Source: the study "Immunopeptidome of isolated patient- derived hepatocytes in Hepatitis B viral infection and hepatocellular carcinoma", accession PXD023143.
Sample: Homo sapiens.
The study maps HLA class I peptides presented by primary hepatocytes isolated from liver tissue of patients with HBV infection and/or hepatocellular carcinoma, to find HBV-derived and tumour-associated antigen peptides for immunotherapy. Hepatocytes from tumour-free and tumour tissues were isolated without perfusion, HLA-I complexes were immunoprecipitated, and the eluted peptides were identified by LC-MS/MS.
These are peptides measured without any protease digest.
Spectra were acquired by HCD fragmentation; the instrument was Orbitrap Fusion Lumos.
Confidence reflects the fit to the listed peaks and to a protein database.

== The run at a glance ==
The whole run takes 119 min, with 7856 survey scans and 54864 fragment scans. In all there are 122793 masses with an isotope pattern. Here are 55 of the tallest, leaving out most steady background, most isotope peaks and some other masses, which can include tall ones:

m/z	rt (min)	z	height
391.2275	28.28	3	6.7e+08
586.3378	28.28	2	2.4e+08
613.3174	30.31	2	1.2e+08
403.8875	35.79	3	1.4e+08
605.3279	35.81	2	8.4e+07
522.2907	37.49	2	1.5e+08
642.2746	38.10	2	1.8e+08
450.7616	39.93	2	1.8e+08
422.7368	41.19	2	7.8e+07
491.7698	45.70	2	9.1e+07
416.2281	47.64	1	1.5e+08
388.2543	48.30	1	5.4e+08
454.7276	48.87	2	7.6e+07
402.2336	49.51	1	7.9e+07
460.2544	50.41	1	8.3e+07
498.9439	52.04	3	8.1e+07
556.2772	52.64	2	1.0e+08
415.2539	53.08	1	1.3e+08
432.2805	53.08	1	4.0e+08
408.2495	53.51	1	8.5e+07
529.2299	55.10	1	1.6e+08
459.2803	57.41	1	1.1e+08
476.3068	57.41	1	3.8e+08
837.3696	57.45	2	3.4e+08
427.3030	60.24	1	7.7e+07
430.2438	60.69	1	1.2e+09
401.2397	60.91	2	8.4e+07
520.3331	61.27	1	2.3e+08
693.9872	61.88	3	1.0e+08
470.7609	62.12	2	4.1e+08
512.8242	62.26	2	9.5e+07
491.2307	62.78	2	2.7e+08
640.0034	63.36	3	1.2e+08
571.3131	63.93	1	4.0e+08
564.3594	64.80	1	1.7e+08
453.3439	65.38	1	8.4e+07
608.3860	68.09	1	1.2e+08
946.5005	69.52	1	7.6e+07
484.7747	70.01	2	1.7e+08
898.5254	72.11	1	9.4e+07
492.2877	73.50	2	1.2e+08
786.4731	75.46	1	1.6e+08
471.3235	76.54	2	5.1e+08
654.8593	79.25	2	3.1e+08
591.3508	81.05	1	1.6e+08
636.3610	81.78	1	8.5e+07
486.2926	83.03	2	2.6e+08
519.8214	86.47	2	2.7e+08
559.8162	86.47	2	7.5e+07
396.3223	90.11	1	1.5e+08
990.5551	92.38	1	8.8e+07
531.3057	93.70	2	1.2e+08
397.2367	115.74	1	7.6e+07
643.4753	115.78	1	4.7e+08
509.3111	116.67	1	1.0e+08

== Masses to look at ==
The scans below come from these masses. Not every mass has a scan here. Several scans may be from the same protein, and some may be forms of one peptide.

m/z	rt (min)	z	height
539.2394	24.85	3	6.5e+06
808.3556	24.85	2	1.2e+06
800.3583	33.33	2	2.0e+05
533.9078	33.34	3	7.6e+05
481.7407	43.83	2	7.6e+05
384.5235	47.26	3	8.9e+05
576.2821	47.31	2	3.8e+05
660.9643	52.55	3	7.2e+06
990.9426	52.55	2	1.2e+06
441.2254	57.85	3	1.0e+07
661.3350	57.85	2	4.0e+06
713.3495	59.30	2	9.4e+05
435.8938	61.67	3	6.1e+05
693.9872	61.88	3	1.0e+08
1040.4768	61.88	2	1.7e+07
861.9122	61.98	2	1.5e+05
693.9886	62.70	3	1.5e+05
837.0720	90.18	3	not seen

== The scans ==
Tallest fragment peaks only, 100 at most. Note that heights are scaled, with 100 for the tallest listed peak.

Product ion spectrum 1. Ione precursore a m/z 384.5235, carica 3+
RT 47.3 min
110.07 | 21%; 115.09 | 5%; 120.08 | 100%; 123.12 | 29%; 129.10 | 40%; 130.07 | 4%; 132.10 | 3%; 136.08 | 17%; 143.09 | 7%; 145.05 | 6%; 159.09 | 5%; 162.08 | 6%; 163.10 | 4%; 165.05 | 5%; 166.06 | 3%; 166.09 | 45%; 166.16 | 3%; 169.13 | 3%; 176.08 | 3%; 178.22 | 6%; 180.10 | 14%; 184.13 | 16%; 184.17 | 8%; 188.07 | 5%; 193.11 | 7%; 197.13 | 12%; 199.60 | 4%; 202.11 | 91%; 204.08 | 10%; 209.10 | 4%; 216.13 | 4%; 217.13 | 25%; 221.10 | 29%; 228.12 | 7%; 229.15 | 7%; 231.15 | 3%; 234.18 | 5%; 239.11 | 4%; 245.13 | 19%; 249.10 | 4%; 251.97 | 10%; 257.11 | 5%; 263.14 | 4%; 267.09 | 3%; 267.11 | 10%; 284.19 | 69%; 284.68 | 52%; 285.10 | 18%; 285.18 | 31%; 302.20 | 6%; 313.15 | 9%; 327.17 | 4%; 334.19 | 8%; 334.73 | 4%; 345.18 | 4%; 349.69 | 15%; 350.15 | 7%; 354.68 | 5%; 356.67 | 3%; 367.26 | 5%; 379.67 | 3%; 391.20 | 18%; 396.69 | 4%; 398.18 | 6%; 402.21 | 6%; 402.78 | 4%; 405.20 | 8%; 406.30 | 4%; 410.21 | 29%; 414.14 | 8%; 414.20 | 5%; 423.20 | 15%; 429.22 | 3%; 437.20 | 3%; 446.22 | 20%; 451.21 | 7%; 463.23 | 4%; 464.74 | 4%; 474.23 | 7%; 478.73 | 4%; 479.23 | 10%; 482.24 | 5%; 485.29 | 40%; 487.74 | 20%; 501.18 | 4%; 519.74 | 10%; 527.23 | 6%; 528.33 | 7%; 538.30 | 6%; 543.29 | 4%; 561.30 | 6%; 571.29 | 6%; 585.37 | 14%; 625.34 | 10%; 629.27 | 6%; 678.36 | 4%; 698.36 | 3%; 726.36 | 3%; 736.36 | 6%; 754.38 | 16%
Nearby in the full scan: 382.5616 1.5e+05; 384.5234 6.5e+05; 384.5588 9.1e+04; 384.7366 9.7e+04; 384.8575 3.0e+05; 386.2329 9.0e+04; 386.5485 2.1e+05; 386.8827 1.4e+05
Putative peptide: IM(ox)HESKPFF
Probability: 99%
Identified fragments: 110.07 [Imm-H] | 120.08 [Imm-F] | 166.09 [y1] | 197.13 [b2-CH4SO] | 199.60 [b3²⁺] | 313.15 [y2] | 327.17 [int. ESK-H2O] | 334.19 [b3-CH4SO] | 345.18 [int. ESK] | 398.18 [b3] | 410.21 [y3] | 414.14 [int. M(ox)HE] | 446.22 [y7²⁺] | 463.23 [b4-CH4SO] | 482.24 [int. HESK] | 487.74 [y8-CH4SO²⁺] | 501.18 [int. M(ox)HES] | 519.74 [y8²⁺] | 527.23 [b4] | 538.30 [y4] | 625.34 [y5] | 678.36 [b6-CH4SO] | 736.36 [y6-H2O] | 754.38 [y6]

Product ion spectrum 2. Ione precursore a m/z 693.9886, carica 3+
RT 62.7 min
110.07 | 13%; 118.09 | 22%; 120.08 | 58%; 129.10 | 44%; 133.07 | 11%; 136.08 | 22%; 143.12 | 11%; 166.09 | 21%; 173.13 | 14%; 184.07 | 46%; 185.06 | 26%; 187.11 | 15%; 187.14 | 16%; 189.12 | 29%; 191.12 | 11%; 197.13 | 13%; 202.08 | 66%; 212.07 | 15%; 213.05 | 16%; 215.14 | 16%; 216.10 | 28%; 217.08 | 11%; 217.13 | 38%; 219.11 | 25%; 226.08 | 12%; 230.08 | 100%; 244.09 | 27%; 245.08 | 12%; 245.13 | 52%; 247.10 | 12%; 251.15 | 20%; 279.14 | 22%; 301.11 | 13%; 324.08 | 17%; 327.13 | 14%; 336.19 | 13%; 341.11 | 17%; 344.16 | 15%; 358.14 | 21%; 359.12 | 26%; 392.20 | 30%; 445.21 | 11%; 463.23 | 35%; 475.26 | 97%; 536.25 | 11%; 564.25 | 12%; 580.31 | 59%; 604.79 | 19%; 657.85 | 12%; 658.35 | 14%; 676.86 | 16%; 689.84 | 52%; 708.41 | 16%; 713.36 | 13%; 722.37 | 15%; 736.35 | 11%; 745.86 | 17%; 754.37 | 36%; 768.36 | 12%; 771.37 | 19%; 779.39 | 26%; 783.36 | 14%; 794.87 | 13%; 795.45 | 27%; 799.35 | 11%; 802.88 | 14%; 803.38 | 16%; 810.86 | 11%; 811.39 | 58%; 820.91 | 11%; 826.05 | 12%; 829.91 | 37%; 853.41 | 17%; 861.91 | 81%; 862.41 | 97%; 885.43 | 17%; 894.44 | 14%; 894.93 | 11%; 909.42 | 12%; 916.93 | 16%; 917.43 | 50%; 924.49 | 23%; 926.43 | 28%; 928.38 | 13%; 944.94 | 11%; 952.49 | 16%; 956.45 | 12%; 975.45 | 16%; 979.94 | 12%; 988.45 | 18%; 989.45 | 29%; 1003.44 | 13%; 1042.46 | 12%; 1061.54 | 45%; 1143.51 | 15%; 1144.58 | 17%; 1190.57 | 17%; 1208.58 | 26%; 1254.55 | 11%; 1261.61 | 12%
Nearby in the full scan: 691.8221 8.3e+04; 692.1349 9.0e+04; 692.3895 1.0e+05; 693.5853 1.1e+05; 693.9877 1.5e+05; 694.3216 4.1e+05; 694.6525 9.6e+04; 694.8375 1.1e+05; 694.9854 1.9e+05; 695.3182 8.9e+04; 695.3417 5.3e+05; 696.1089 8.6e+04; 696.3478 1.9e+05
Putative peptide: NDQTNEGIM(ox)HESKPFFAV
Probability: 99%
Identified fragments: 110.07 [Imm-H] | 118.09 [y1] | 120.08 [Imm-F] | 189.12 [y2] | 202.08 [a2] | 212.07 [b2-H2O] | 213.05 [b2-NH3] | 230.08 [b2] | 301.11 [int. NEG] | 336.19 [y3] | 341.11 [b3-NH3] | 358.14 [b3] | 392.20 [int. PFF] | 463.23 [int. PFFA] | 580.31 [y5] | 604.79 [y10²⁺] | 657.85 [y12-CH4SO²⁺] | 658.35 [y12-CH4SO²⁺ M+1] | 689.84 [y12²⁺] | 708.41 [y6] | 722.37 [y13-CH4SO²⁺] | 745.86 [y13-NH3²⁺] | 754.37 [y13²⁺] | 779.39 [y14-CH4SO²⁺] | 795.45 [y7] | 799.35 [b14²⁺] | 802.88 [y14-NH3²⁺] | 803.38 [y14-NH3²⁺ M+1] | 811.39 [y14²⁺] | 829.91 [y15-CH4SO²⁺] | 853.41 [y15-NH3²⁺] | 861.91 [y15²⁺] | 862.41 [y15²⁺ M+1] | 916.93 [y16-H2O²⁺] | 917.43 [y16-NH3²⁺] | 924.49 [y8] | 1061.54 [y9] | 1144.58 [y10-CH4SO] | 1190.57 [y10-H2O] | 1208.58 [y10]

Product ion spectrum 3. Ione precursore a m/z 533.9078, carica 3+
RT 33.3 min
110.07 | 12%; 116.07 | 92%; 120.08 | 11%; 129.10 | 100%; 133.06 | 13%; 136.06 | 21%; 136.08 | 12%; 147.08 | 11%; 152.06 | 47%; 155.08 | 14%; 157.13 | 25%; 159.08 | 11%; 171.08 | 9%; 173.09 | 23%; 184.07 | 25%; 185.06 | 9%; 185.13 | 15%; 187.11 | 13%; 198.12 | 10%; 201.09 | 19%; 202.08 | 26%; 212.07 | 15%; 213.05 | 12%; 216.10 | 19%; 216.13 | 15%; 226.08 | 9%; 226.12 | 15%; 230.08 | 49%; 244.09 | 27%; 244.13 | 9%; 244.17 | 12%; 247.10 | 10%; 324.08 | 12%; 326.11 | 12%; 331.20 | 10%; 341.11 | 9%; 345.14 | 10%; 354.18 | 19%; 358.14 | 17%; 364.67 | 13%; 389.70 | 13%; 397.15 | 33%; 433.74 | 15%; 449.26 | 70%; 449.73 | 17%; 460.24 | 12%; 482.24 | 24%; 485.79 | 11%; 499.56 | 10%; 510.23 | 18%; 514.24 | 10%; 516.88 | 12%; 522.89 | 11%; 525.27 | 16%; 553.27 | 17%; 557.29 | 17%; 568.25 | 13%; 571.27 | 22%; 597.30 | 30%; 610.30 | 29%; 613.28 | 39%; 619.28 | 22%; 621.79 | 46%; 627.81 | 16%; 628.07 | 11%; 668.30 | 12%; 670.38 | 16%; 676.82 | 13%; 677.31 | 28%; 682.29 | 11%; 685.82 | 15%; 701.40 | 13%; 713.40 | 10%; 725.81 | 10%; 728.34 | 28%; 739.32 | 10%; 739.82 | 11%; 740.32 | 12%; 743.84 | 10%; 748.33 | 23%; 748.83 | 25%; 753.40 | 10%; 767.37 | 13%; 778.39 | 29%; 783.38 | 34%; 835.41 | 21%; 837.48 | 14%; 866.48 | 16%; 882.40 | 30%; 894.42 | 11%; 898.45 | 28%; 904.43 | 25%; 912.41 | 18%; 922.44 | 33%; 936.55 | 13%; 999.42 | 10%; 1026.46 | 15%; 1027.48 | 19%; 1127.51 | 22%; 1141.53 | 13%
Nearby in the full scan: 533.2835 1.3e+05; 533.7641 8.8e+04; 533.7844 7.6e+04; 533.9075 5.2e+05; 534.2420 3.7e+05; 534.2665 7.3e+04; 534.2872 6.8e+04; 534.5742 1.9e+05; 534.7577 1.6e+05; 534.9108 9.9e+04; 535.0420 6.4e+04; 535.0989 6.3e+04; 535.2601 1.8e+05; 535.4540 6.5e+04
Compared with scan 2, this peptide measures about 480.24 Da lighter. Shared peaks include that scan's b2 and b3. Moved by the same mass, divided by the ion's charge: scan 2's y10 to 728.34 (y6 here), y10²⁺ to 364.67 (y6²⁺ here), y12²⁺ to 449.73 (y8²⁺ here), y13²⁺ to 514.24 (y9²⁺ here), y14²⁺ to 571.27 (y10²⁺ here).
Putative peptide: NDQTNEGIMHESKP
Probability: 99%
Identified fragments: 110.07 [Imm-H] | 116.07 [y1] | 202.08 [a2] | 212.07 [b2-H2O] | 213.05 [b2-NH3] | 230.08 [b2] | 244.17 [y2] | 331.20 [y3] | 341.11 [b3-NH3] | 345.14 [int. DQT] | 358.14 [b3] | 364.67 [y6²⁺] | 449.73 [y8²⁺] | 460.24 [y4] | 482.24 [int. HESK] | 514.24 [y9²⁺] | 571.27 [y10²⁺] | 597.30 [y5] | 613.28 [y11-NH3²⁺] | 621.79 [y11²⁺] | 676.82 [y12-H2O²⁺] | 677.31 [y12-NH3²⁺] | 685.82 [y12²⁺] | 728.34 [y6] | 898.45 [y8] | 1141.53 [y10]

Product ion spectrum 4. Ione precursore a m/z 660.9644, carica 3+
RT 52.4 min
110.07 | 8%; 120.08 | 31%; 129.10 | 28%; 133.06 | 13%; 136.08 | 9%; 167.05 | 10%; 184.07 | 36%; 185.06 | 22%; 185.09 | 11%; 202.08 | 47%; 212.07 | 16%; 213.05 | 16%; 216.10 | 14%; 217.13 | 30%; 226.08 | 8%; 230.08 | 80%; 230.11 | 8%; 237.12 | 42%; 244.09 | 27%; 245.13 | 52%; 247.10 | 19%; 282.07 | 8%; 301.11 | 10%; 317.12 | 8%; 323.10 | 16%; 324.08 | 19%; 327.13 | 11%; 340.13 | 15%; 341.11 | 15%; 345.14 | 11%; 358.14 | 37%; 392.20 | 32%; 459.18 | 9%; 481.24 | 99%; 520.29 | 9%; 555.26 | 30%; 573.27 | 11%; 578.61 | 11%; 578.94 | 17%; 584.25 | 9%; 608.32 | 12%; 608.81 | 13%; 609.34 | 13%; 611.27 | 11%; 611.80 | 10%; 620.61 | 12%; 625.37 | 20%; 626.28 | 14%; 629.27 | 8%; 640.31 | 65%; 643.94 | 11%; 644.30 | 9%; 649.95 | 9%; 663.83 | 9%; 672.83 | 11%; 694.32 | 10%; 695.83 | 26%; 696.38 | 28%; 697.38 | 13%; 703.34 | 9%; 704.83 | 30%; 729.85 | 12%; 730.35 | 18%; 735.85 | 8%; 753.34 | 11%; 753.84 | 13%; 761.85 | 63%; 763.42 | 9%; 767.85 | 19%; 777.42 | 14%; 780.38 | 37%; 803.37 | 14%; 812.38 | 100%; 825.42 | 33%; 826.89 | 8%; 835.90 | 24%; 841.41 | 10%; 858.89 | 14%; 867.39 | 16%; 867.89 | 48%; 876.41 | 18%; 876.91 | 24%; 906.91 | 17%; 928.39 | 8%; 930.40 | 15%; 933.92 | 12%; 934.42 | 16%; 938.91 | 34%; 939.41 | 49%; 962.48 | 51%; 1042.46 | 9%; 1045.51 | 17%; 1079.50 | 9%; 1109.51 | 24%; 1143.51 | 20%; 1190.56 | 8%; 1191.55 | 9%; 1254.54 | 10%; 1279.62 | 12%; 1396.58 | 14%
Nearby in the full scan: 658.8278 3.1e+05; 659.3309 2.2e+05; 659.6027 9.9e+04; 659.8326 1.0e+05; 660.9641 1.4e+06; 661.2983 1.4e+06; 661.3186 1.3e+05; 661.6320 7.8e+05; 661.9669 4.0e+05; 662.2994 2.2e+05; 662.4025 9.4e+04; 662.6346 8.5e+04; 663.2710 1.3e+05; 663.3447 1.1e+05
Against scan 2, the neutral mass is about 99.07 Da lighter. Shared peaks include that scan's b2 and b3. Moved by the same mass: scan 2's y3 to 237.12 (y2 here), y5 to 481.24 (y4 here), y6 to 609.34 (y5 here), y8 to 825.42 (y7 here), y9 to 962.48 (y8 here).
Putative peptide: NDQTNEGIM(ox)HESKPFFA
Probability: 99%
Identified fragments: 110.07 [Imm-H] | 120.08 [Imm-F] | 202.08 [a2] | 212.07 [b2-H2O] | 213.05 [b2-NH3] | 216.10 [int. TN] | 217.13 [int. PF-CO] | 230.08 [b2] | 230.11 [int. QT] | 237.12 [y2] | 244.09 [int. DQ] | 245.13 [int. PF] | 301.11 [int. NEG] | 327.13 [int. DQT-H2O] | 340.13 [b3-H2O] | 341.11 [b3-NH3] | 345.14 [int. DQT] | 358.14 [b3] | 392.20 [int. PFF] | 459.18 [b4] | 481.24 [y4] | 520.29 [int. KPFF] | 555.26 [y9²⁺] | 608.32 [y11-CH4SO²⁺] | 608.81 [y11-CH4SO²⁺ M+1] | 609.34 [y5] | 611.80 [y10²⁺] | 640.31 [y11²⁺] | 672.83 [y12-CH4SO²⁺] | 695.83 [y12-H2O²⁺] | 704.83 [y12²⁺] | 729.85 [y13-CH4SO²⁺] | 730.35 [y13-CH4SO²⁺ M+1] | 753.34 [y13-NH3²⁺] | 753.84 [y13-NH3²⁺ M+1] | 761.85 [y13²⁺] | 780.38 [y14-CH4SO²⁺] | 803.37 [y14-H2O²⁺] | 812.38 [y14²⁺] | 825.42 [y7] | 867.39 [y15-H2O²⁺] | 867.89 [y15-NH3²⁺] | 876.41 [y15²⁺] | 876.91 [y15²⁺ M+1] | 933.92 [y16²⁺] | 934.42 [y16²⁺ M+1] | 962.48 [y8] | 1045.51 [y9-CH4SO] | 1109.51 [y9] | 1279.62 [y11]

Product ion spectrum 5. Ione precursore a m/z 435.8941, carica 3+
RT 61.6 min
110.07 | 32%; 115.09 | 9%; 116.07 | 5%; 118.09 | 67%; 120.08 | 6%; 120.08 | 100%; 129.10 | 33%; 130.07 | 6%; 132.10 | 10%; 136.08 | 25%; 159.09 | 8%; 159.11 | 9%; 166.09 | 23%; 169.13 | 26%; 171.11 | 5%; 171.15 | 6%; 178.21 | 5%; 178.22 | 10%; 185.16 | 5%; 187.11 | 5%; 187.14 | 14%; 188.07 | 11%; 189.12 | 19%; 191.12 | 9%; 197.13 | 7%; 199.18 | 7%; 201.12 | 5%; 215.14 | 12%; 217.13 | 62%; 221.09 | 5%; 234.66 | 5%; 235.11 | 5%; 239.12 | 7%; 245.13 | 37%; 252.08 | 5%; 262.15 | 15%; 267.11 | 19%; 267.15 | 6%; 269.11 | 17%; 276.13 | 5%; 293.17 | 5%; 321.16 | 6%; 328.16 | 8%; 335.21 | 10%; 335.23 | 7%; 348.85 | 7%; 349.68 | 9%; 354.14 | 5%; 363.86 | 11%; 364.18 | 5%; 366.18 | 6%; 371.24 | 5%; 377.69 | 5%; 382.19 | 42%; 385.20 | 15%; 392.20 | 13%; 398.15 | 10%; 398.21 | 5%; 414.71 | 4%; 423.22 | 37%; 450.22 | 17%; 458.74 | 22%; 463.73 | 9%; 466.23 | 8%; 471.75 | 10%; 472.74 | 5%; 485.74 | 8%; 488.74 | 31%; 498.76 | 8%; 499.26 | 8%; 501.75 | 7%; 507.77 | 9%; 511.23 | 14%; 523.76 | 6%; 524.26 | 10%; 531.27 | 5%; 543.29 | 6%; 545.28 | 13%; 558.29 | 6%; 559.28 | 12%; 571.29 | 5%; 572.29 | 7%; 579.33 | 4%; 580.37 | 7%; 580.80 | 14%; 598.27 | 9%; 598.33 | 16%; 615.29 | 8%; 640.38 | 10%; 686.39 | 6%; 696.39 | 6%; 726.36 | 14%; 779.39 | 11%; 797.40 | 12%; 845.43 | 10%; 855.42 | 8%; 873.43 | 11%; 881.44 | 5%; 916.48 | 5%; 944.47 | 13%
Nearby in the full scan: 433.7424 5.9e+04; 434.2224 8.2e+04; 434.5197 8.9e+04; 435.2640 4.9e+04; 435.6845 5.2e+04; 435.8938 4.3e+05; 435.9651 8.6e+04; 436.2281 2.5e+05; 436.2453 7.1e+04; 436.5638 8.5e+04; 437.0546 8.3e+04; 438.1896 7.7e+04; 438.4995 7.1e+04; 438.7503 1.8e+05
Putative peptide: IMHESKPFFAV
Probability: 99%
Identified fragments: 110.07 [Imm-H] | 118.09 [y1] | 120.08 [Imm-F] | 171.11 [y2-H2O] | 189.12 [y2] | 217.13 [a2] | 245.13 [b2] | 354.14 [int. HES] | 364.18 [b3-H2O] | 366.18 [int. FFA] | 382.19 [b3] | 392.20 [int. PFF] | 398.15 [int. MHE] | 485.74 [b8²⁺] | 511.23 [b4] | 531.27 [y9²⁺] | 559.28 [b9²⁺] | 598.27 [b5] | 726.36 [b6]

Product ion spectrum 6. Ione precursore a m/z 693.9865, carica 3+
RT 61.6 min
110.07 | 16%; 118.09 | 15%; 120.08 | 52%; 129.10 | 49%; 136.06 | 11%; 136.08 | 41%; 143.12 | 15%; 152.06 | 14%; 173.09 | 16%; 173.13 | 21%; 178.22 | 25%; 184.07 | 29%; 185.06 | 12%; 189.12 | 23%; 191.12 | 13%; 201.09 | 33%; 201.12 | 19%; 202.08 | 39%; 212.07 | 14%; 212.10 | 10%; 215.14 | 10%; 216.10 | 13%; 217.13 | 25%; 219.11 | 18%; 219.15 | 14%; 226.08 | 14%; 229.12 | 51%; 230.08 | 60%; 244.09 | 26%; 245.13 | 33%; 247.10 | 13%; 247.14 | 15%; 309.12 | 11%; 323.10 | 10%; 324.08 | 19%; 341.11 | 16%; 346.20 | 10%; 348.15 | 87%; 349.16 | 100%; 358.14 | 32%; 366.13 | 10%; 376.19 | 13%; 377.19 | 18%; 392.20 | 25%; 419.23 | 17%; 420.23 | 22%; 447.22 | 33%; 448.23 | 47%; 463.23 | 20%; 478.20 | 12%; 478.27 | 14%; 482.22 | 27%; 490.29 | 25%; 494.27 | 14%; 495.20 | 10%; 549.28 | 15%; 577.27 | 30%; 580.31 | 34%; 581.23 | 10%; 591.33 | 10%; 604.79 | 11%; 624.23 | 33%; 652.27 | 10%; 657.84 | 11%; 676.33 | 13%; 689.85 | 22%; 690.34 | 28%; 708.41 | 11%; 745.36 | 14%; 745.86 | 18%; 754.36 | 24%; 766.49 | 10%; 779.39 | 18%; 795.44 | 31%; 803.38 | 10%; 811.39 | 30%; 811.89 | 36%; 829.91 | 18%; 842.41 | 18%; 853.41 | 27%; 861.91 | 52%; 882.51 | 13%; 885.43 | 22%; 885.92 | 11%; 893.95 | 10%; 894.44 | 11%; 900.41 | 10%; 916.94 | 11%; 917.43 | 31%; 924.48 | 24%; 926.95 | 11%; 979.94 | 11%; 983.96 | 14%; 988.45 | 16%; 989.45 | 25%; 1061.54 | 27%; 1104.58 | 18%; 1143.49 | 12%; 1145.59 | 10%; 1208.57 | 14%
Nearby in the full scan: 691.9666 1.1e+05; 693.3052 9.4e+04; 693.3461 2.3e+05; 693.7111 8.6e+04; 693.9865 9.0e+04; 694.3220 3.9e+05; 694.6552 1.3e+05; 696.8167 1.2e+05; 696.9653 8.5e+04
Same precursor as scan 2. Shared peaks include that scan's y8, y9, y10, y10²⁺, y12²⁺, y13²⁺, y14²⁺ and y15²⁺.
Putative peptide: NDQTNEGIM(ox)HESKPFFAV
Probability: 99%
Identified fragments: 110.07 [Imm-H] | 118.09 [y1] | 120.08 [Imm-F] | 189.12 [y2] | 202.08 [a2] | 212.07 [b2-H2O] | 230.08 [b2] | 341.11 [b3-NH3] | 346.20 [y6-NH3²⁺] | 358.14 [b3] | 392.20 [int. PFF] | 463.23 [int. PFFA] | 580.31 [y5] | 604.79 [y10²⁺] | 657.84 [y12-CH4SO²⁺] | 689.85 [y12²⁺] | 690.34 [y12²⁺ M+1] | 708.41 [y6] | 745.36 [y13-H2O²⁺] | 745.86 [y13-NH3²⁺] | 754.36 [y13²⁺] | 779.39 [y14-CH4SO²⁺] | 795.44 [y7] | 811.39 [y14²⁺] | 811.89 [y14²⁺ M+1] | 829.91 [y15-CH4SO²⁺] | 861.91 [y15²⁺] | 916.94 [y16-H2O²⁺] | 917.43 [y16-NH3²⁺] | 924.48 [y8] | 1061.54 [y9] | 1208.57 [y10]

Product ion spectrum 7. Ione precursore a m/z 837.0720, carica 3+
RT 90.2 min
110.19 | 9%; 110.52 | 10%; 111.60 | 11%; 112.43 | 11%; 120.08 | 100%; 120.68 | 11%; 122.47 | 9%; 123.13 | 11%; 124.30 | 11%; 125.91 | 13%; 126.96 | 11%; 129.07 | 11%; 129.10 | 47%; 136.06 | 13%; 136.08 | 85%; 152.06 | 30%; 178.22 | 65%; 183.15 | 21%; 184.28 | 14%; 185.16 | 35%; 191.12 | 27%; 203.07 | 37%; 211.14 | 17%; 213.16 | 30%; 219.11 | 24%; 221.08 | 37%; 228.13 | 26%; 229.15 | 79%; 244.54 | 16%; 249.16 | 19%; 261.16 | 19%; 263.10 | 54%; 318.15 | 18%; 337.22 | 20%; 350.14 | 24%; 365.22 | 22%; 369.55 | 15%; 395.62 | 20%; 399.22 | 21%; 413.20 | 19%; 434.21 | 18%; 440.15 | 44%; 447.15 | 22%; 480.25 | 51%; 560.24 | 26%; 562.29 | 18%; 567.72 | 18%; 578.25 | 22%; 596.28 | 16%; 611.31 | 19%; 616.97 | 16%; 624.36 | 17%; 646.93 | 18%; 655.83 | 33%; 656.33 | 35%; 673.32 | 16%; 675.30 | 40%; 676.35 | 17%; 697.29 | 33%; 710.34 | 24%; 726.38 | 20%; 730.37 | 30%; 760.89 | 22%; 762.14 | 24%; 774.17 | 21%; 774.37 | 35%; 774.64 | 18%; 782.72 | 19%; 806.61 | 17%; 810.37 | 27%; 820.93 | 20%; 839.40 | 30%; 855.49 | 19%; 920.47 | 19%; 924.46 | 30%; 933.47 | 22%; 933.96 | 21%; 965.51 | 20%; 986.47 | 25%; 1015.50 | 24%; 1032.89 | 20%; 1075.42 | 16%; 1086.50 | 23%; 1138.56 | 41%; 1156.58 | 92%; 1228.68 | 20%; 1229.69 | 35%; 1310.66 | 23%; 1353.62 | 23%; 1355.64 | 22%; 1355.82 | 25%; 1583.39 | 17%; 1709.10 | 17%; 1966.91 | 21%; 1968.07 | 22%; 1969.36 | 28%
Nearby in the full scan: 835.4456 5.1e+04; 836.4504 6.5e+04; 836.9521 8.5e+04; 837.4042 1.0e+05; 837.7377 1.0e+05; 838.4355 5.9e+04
Putative peptide: FAVQFHPEVTPGPIDTEYLFDS
Probability: 90%
Identified fragments: 120.08 [Imm-F] | 136.08 [Imm-Y] | 191.12 [a2] | 203.07 [y2-H2O] | 219.11 [b2] | 221.08 [y2] | 350.14 [y3-H2O] | 365.22 [int. PGPI] | 480.25 [int. PGPID] | 655.83 [b12²⁺] | 656.33 [b12²⁺ M+1] | 730.37 [b6] | 924.46 [b17-H2O²⁺] | 933.47 [b17²⁺] | 1138.56 [b10-H2O] | 1156.58 [b10] | 1310.66 [b12] | 1353.62 [y12]

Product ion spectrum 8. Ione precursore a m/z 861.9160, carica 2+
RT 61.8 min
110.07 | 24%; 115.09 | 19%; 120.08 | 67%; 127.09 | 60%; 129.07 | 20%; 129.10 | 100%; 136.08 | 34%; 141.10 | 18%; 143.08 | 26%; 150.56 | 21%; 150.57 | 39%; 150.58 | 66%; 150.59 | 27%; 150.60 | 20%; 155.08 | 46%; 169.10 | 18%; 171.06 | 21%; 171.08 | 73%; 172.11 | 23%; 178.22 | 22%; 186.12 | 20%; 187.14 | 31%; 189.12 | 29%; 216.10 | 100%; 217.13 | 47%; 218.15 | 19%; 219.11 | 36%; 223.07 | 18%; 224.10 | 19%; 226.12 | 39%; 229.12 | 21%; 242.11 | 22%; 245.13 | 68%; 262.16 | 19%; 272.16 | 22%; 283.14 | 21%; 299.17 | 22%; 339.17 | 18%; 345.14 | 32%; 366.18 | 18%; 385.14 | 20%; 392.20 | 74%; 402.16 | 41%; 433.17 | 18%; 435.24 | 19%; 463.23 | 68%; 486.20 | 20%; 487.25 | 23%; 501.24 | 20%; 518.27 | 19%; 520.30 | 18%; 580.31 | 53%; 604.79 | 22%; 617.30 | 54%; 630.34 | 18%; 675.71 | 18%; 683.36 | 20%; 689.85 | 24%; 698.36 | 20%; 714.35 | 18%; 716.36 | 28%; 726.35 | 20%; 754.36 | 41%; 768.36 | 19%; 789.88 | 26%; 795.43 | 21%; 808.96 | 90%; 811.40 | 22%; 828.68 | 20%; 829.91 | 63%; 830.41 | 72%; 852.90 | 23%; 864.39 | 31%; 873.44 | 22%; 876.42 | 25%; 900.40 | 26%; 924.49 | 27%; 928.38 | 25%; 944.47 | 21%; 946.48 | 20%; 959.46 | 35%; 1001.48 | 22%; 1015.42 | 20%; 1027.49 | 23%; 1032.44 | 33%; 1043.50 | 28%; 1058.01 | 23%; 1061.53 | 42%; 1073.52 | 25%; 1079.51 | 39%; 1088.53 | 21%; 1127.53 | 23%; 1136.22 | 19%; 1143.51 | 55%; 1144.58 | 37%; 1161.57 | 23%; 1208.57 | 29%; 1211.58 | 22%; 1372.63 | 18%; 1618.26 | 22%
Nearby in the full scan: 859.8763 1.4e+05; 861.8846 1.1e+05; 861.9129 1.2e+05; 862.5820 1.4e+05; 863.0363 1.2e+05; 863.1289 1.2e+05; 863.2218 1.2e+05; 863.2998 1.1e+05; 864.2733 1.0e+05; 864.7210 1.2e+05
Relative to scan 6, this peptide measures about 357.12 Da lighter. Shared peaks include that scan's y7, y8, y9, y10, y10²⁺, y12²⁺, y13²⁺ and y14²⁺.
Putative peptide: TNEGIM(ox)HESKPFFAV
Probability: 99%
Identified fragments: 110.07 [Imm-H] | 120.08 [Imm-F] | 189.12 [y2] | 216.10 [b2] | 345.14 [b3] | 366.18 [int. FFA] | 385.14 [b4-NH3] | 392.20 [int. PFF] | 402.16 [b4] | 463.23 [int. PFFA] | 580.31 [y5] | 604.79 [y10²⁺] | 689.85 [y12²⁺] | 754.36 [y13²⁺] | 795.43 [y7] | 811.40 [y14²⁺] | 852.90 [prec-H2O²⁺] | 864.39 [b8-CH4SO] | 924.49 [y8] | 928.38 [b8] | 1015.42 [b9] | 1061.53 [y9] | 1079.51 [b10-CH4SO] | 1143.51 [b10] | 1144.58 [y10-CH4SO] | 1208.57 [y10]

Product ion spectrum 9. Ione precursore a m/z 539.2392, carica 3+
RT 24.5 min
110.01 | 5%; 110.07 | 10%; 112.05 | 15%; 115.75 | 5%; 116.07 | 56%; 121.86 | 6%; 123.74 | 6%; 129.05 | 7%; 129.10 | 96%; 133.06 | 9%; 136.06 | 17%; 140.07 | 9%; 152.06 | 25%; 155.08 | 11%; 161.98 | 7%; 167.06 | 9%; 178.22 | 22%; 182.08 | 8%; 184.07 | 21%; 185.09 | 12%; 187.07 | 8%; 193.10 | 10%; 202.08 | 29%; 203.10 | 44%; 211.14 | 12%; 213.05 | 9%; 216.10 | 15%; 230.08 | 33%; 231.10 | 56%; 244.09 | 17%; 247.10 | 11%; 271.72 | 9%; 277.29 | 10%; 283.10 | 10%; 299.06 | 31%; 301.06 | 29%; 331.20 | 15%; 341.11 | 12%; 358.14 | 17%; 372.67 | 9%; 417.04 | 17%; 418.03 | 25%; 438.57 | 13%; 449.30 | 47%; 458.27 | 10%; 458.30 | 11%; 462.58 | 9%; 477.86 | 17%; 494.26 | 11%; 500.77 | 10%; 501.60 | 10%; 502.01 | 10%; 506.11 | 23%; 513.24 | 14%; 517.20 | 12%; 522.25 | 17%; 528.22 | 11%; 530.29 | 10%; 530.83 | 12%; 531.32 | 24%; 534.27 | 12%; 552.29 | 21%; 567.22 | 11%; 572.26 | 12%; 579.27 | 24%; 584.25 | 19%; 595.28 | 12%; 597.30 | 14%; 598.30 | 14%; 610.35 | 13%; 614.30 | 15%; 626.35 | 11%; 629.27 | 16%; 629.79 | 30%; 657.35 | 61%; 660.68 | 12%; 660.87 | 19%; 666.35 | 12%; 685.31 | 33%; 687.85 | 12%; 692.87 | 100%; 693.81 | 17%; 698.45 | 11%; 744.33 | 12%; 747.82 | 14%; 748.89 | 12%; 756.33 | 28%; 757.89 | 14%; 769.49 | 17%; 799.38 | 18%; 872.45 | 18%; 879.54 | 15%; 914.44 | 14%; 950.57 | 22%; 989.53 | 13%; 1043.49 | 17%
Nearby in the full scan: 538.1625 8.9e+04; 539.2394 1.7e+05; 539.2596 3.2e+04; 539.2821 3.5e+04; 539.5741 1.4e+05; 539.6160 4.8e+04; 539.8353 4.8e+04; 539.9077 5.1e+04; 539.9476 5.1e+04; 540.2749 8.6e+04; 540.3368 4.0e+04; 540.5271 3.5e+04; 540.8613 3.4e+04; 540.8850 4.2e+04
Compared with scan 3, the neutral mass is about 15.99 Da heavier. Shared peaks include that scan's b2, b3, y1, y3 and y5. Shifted by that mass, divided by the ion's charge: scan 3's y6 to 744.33, y6²⁺ to 372.67, y8 to 914.44, y9²⁺ to 522.25, y10²⁺ to 579.27.
Putative peptide: NDQTNEGIM(ox)HESKP
Probability: 99%
Identified fragments: 110.07 [Imm-H] | 116.07 [y1] | 202.08 [a2] | 213.05 [b2-NH3] | 230.08 [b2] | 331.20 [y3] | 341.11 [b3-NH3] | 358.14 [b3] | 372.67 [y6²⁺] | 513.24 [y9-H2O²⁺] | 522.25 [y9²⁺] | 579.27 [y10²⁺] | 597.30 [y5] | 629.79 [y11²⁺] | 685.31 [y12-NH3²⁺] | 693.81 [y12²⁺] | 744.33 [y6] | 914.44 [y8] | 1043.49 [y9]

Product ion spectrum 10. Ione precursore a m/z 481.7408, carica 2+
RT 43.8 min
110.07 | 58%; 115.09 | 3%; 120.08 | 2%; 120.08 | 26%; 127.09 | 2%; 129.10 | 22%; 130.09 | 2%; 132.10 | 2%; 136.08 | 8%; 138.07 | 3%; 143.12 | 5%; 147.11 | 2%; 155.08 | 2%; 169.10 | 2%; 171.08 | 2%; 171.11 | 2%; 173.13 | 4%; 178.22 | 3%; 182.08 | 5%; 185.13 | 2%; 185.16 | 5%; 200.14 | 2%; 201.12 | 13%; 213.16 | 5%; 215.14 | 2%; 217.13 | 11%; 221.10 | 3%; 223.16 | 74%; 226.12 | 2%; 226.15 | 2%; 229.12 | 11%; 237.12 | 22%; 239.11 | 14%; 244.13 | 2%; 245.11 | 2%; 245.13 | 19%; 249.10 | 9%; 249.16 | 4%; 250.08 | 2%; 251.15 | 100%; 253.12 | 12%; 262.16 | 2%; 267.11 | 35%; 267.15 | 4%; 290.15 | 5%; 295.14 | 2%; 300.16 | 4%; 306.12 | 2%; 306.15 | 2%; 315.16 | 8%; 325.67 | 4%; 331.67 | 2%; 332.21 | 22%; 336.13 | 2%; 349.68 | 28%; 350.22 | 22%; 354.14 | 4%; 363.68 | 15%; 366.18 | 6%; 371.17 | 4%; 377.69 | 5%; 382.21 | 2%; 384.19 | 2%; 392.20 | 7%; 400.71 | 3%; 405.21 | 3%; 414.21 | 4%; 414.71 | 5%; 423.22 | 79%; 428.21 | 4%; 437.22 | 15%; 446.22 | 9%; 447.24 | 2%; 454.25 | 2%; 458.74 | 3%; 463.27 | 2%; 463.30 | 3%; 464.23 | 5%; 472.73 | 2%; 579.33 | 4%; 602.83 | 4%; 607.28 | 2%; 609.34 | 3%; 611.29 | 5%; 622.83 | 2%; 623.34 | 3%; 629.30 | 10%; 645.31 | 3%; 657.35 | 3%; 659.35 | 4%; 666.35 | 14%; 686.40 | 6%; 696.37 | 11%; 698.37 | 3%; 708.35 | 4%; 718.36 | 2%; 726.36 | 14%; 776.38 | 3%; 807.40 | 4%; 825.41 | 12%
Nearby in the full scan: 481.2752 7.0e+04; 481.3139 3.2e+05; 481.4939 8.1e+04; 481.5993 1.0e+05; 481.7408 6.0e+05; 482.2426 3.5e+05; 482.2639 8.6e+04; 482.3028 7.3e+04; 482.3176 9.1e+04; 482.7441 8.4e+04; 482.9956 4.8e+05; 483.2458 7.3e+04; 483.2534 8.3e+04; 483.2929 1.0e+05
Compared with scan 4, this peptide measures about 1018.40 Da lighter. Shared peaks include that scan's y2, y5 and y7.
Putative peptide: HESKPFFA
Probability: 95%
Identified fragments: 110.07 [Imm-H] | 120.08 [Imm-F] | 237.12 [y2] | 239.11 [a2] | 249.10 [b2-H2O] | 267.11 [b2] | 290.15 [b5²⁺] | 336.13 [b3-H2O] | 354.14 [b3] | 363.68 [b6²⁺] | 366.18 [y3-H2O] | 384.19 [y3] | 392.20 [int. PFF] | 428.21 [b7-H2O²⁺] | 437.22 [b7²⁺] | 464.23 [b4-H2O] | 472.73 [prec-H2O²⁺] | 609.34 [y5] | 696.37 [y6] | 698.37 [a6] | 726.36 [b6] | 807.40 [y7-H2O] | 825.41 [y7]

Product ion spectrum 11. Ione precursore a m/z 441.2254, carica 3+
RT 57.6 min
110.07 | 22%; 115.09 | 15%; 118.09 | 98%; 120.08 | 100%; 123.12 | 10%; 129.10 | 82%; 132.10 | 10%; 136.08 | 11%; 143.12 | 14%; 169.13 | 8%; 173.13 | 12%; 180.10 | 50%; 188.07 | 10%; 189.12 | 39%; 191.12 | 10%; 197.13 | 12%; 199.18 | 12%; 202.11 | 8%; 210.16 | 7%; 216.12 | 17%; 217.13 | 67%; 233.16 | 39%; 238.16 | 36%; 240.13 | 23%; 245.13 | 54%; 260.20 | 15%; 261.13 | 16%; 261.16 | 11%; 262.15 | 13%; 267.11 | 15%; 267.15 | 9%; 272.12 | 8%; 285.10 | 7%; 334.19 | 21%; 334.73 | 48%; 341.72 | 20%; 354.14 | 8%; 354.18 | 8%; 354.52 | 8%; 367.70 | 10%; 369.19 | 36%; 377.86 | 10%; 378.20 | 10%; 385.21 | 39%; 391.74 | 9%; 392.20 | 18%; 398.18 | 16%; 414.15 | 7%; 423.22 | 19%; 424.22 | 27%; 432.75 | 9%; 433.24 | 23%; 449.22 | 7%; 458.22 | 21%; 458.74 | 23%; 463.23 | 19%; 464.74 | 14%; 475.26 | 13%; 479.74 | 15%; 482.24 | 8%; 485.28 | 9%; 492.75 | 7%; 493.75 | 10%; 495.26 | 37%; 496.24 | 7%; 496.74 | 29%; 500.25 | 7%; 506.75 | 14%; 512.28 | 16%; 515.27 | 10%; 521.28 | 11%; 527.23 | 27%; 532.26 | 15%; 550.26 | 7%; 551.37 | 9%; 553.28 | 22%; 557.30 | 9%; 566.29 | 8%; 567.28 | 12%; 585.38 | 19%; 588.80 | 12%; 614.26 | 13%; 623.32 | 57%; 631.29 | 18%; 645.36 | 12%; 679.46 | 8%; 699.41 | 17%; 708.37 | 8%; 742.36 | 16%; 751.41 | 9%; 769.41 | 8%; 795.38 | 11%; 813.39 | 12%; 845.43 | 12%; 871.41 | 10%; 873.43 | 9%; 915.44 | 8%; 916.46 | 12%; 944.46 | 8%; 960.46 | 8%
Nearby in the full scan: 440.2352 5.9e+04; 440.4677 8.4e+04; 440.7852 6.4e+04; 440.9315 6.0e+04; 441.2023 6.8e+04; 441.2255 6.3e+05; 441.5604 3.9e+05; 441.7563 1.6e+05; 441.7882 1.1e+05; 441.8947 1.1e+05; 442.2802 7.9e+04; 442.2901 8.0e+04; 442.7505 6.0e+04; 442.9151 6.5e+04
Relative to scan 5, this peptide measures about 15.99 Da heavier. Shared peaks include that scan's y1 and y2. Shifted by that mass: that scan's b2 to 261.13, b3 to 398.18, b4 to 527.23, b5 to 614.26, b6 to 742.36.
Putative peptide: IM(ox)HESKPFFAV
Probability: 98%
Identified fragments: 110.07 [Imm-H] | 118.09 [y1] | 120.08 [Imm-F] | 189.12 [y2] | 197.13 [b2-CH4SO] | 261.13 [b2] | 334.19 [b3-CH4SO] | 354.52 [y9³⁺] | 398.18 [b3] | 463.23 [b4-CH4SO] | 493.75 [b8²⁺] | 527.23 [b4] | 550.26 [b5-CH4SO] | 567.28 [b9²⁺] | 614.26 [b5] | 742.36 [b6]

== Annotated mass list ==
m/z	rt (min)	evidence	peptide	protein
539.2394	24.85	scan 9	NDQTNEGIM(ox)HESKP	CPS1
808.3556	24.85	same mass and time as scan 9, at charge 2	NDQTNEGIM(ox)HESKP	CPS1
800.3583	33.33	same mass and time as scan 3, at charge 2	NDQTNEGIMHESKP	CPS1
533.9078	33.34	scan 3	NDQTNEGIMHESKP	CPS1
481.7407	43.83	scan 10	HESKPFFA	CPS1
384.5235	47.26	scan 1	IM(ox)HESKPFF	CPS1
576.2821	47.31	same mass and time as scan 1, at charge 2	IM(ox)HESKPFF	CPS1
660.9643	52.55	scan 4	NDQTNEGIM(ox)HESKPFFA	CPS1
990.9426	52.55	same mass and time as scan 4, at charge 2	NDQTNEGIM(ox)HESKPFFA	CPS1
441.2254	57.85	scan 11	IM(ox)HESKPFFAV	CPS1
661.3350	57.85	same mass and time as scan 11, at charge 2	IM(ox)HESKPFFAV	CPS1
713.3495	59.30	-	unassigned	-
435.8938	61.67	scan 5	IMHESKPFFAV	CPS1
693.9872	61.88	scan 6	NDQTNEGIM(ox)HESKPFFAV	CPS1
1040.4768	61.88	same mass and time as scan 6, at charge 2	NDQTNEGIM(ox)HESKPFFAV	CPS1
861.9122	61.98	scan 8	TNEGIM(ox)HESKPFFAV	CPS1
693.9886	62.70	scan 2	NDQTNEGIM(ox)HESKPFFAV	CPS1
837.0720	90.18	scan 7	FAVQFHPEVTPGPIDTEYLFDS	CPS1

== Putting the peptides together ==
- Scans 1, 2, 3, 4, 5, 6, 7, 8, 9, 10 and 11: 8 peptides of Carbamoyl-phosphate synthase [ammonia], mitochondrial (CPS1, P31327). These scans cover residues 357-393 of its 1500 residues.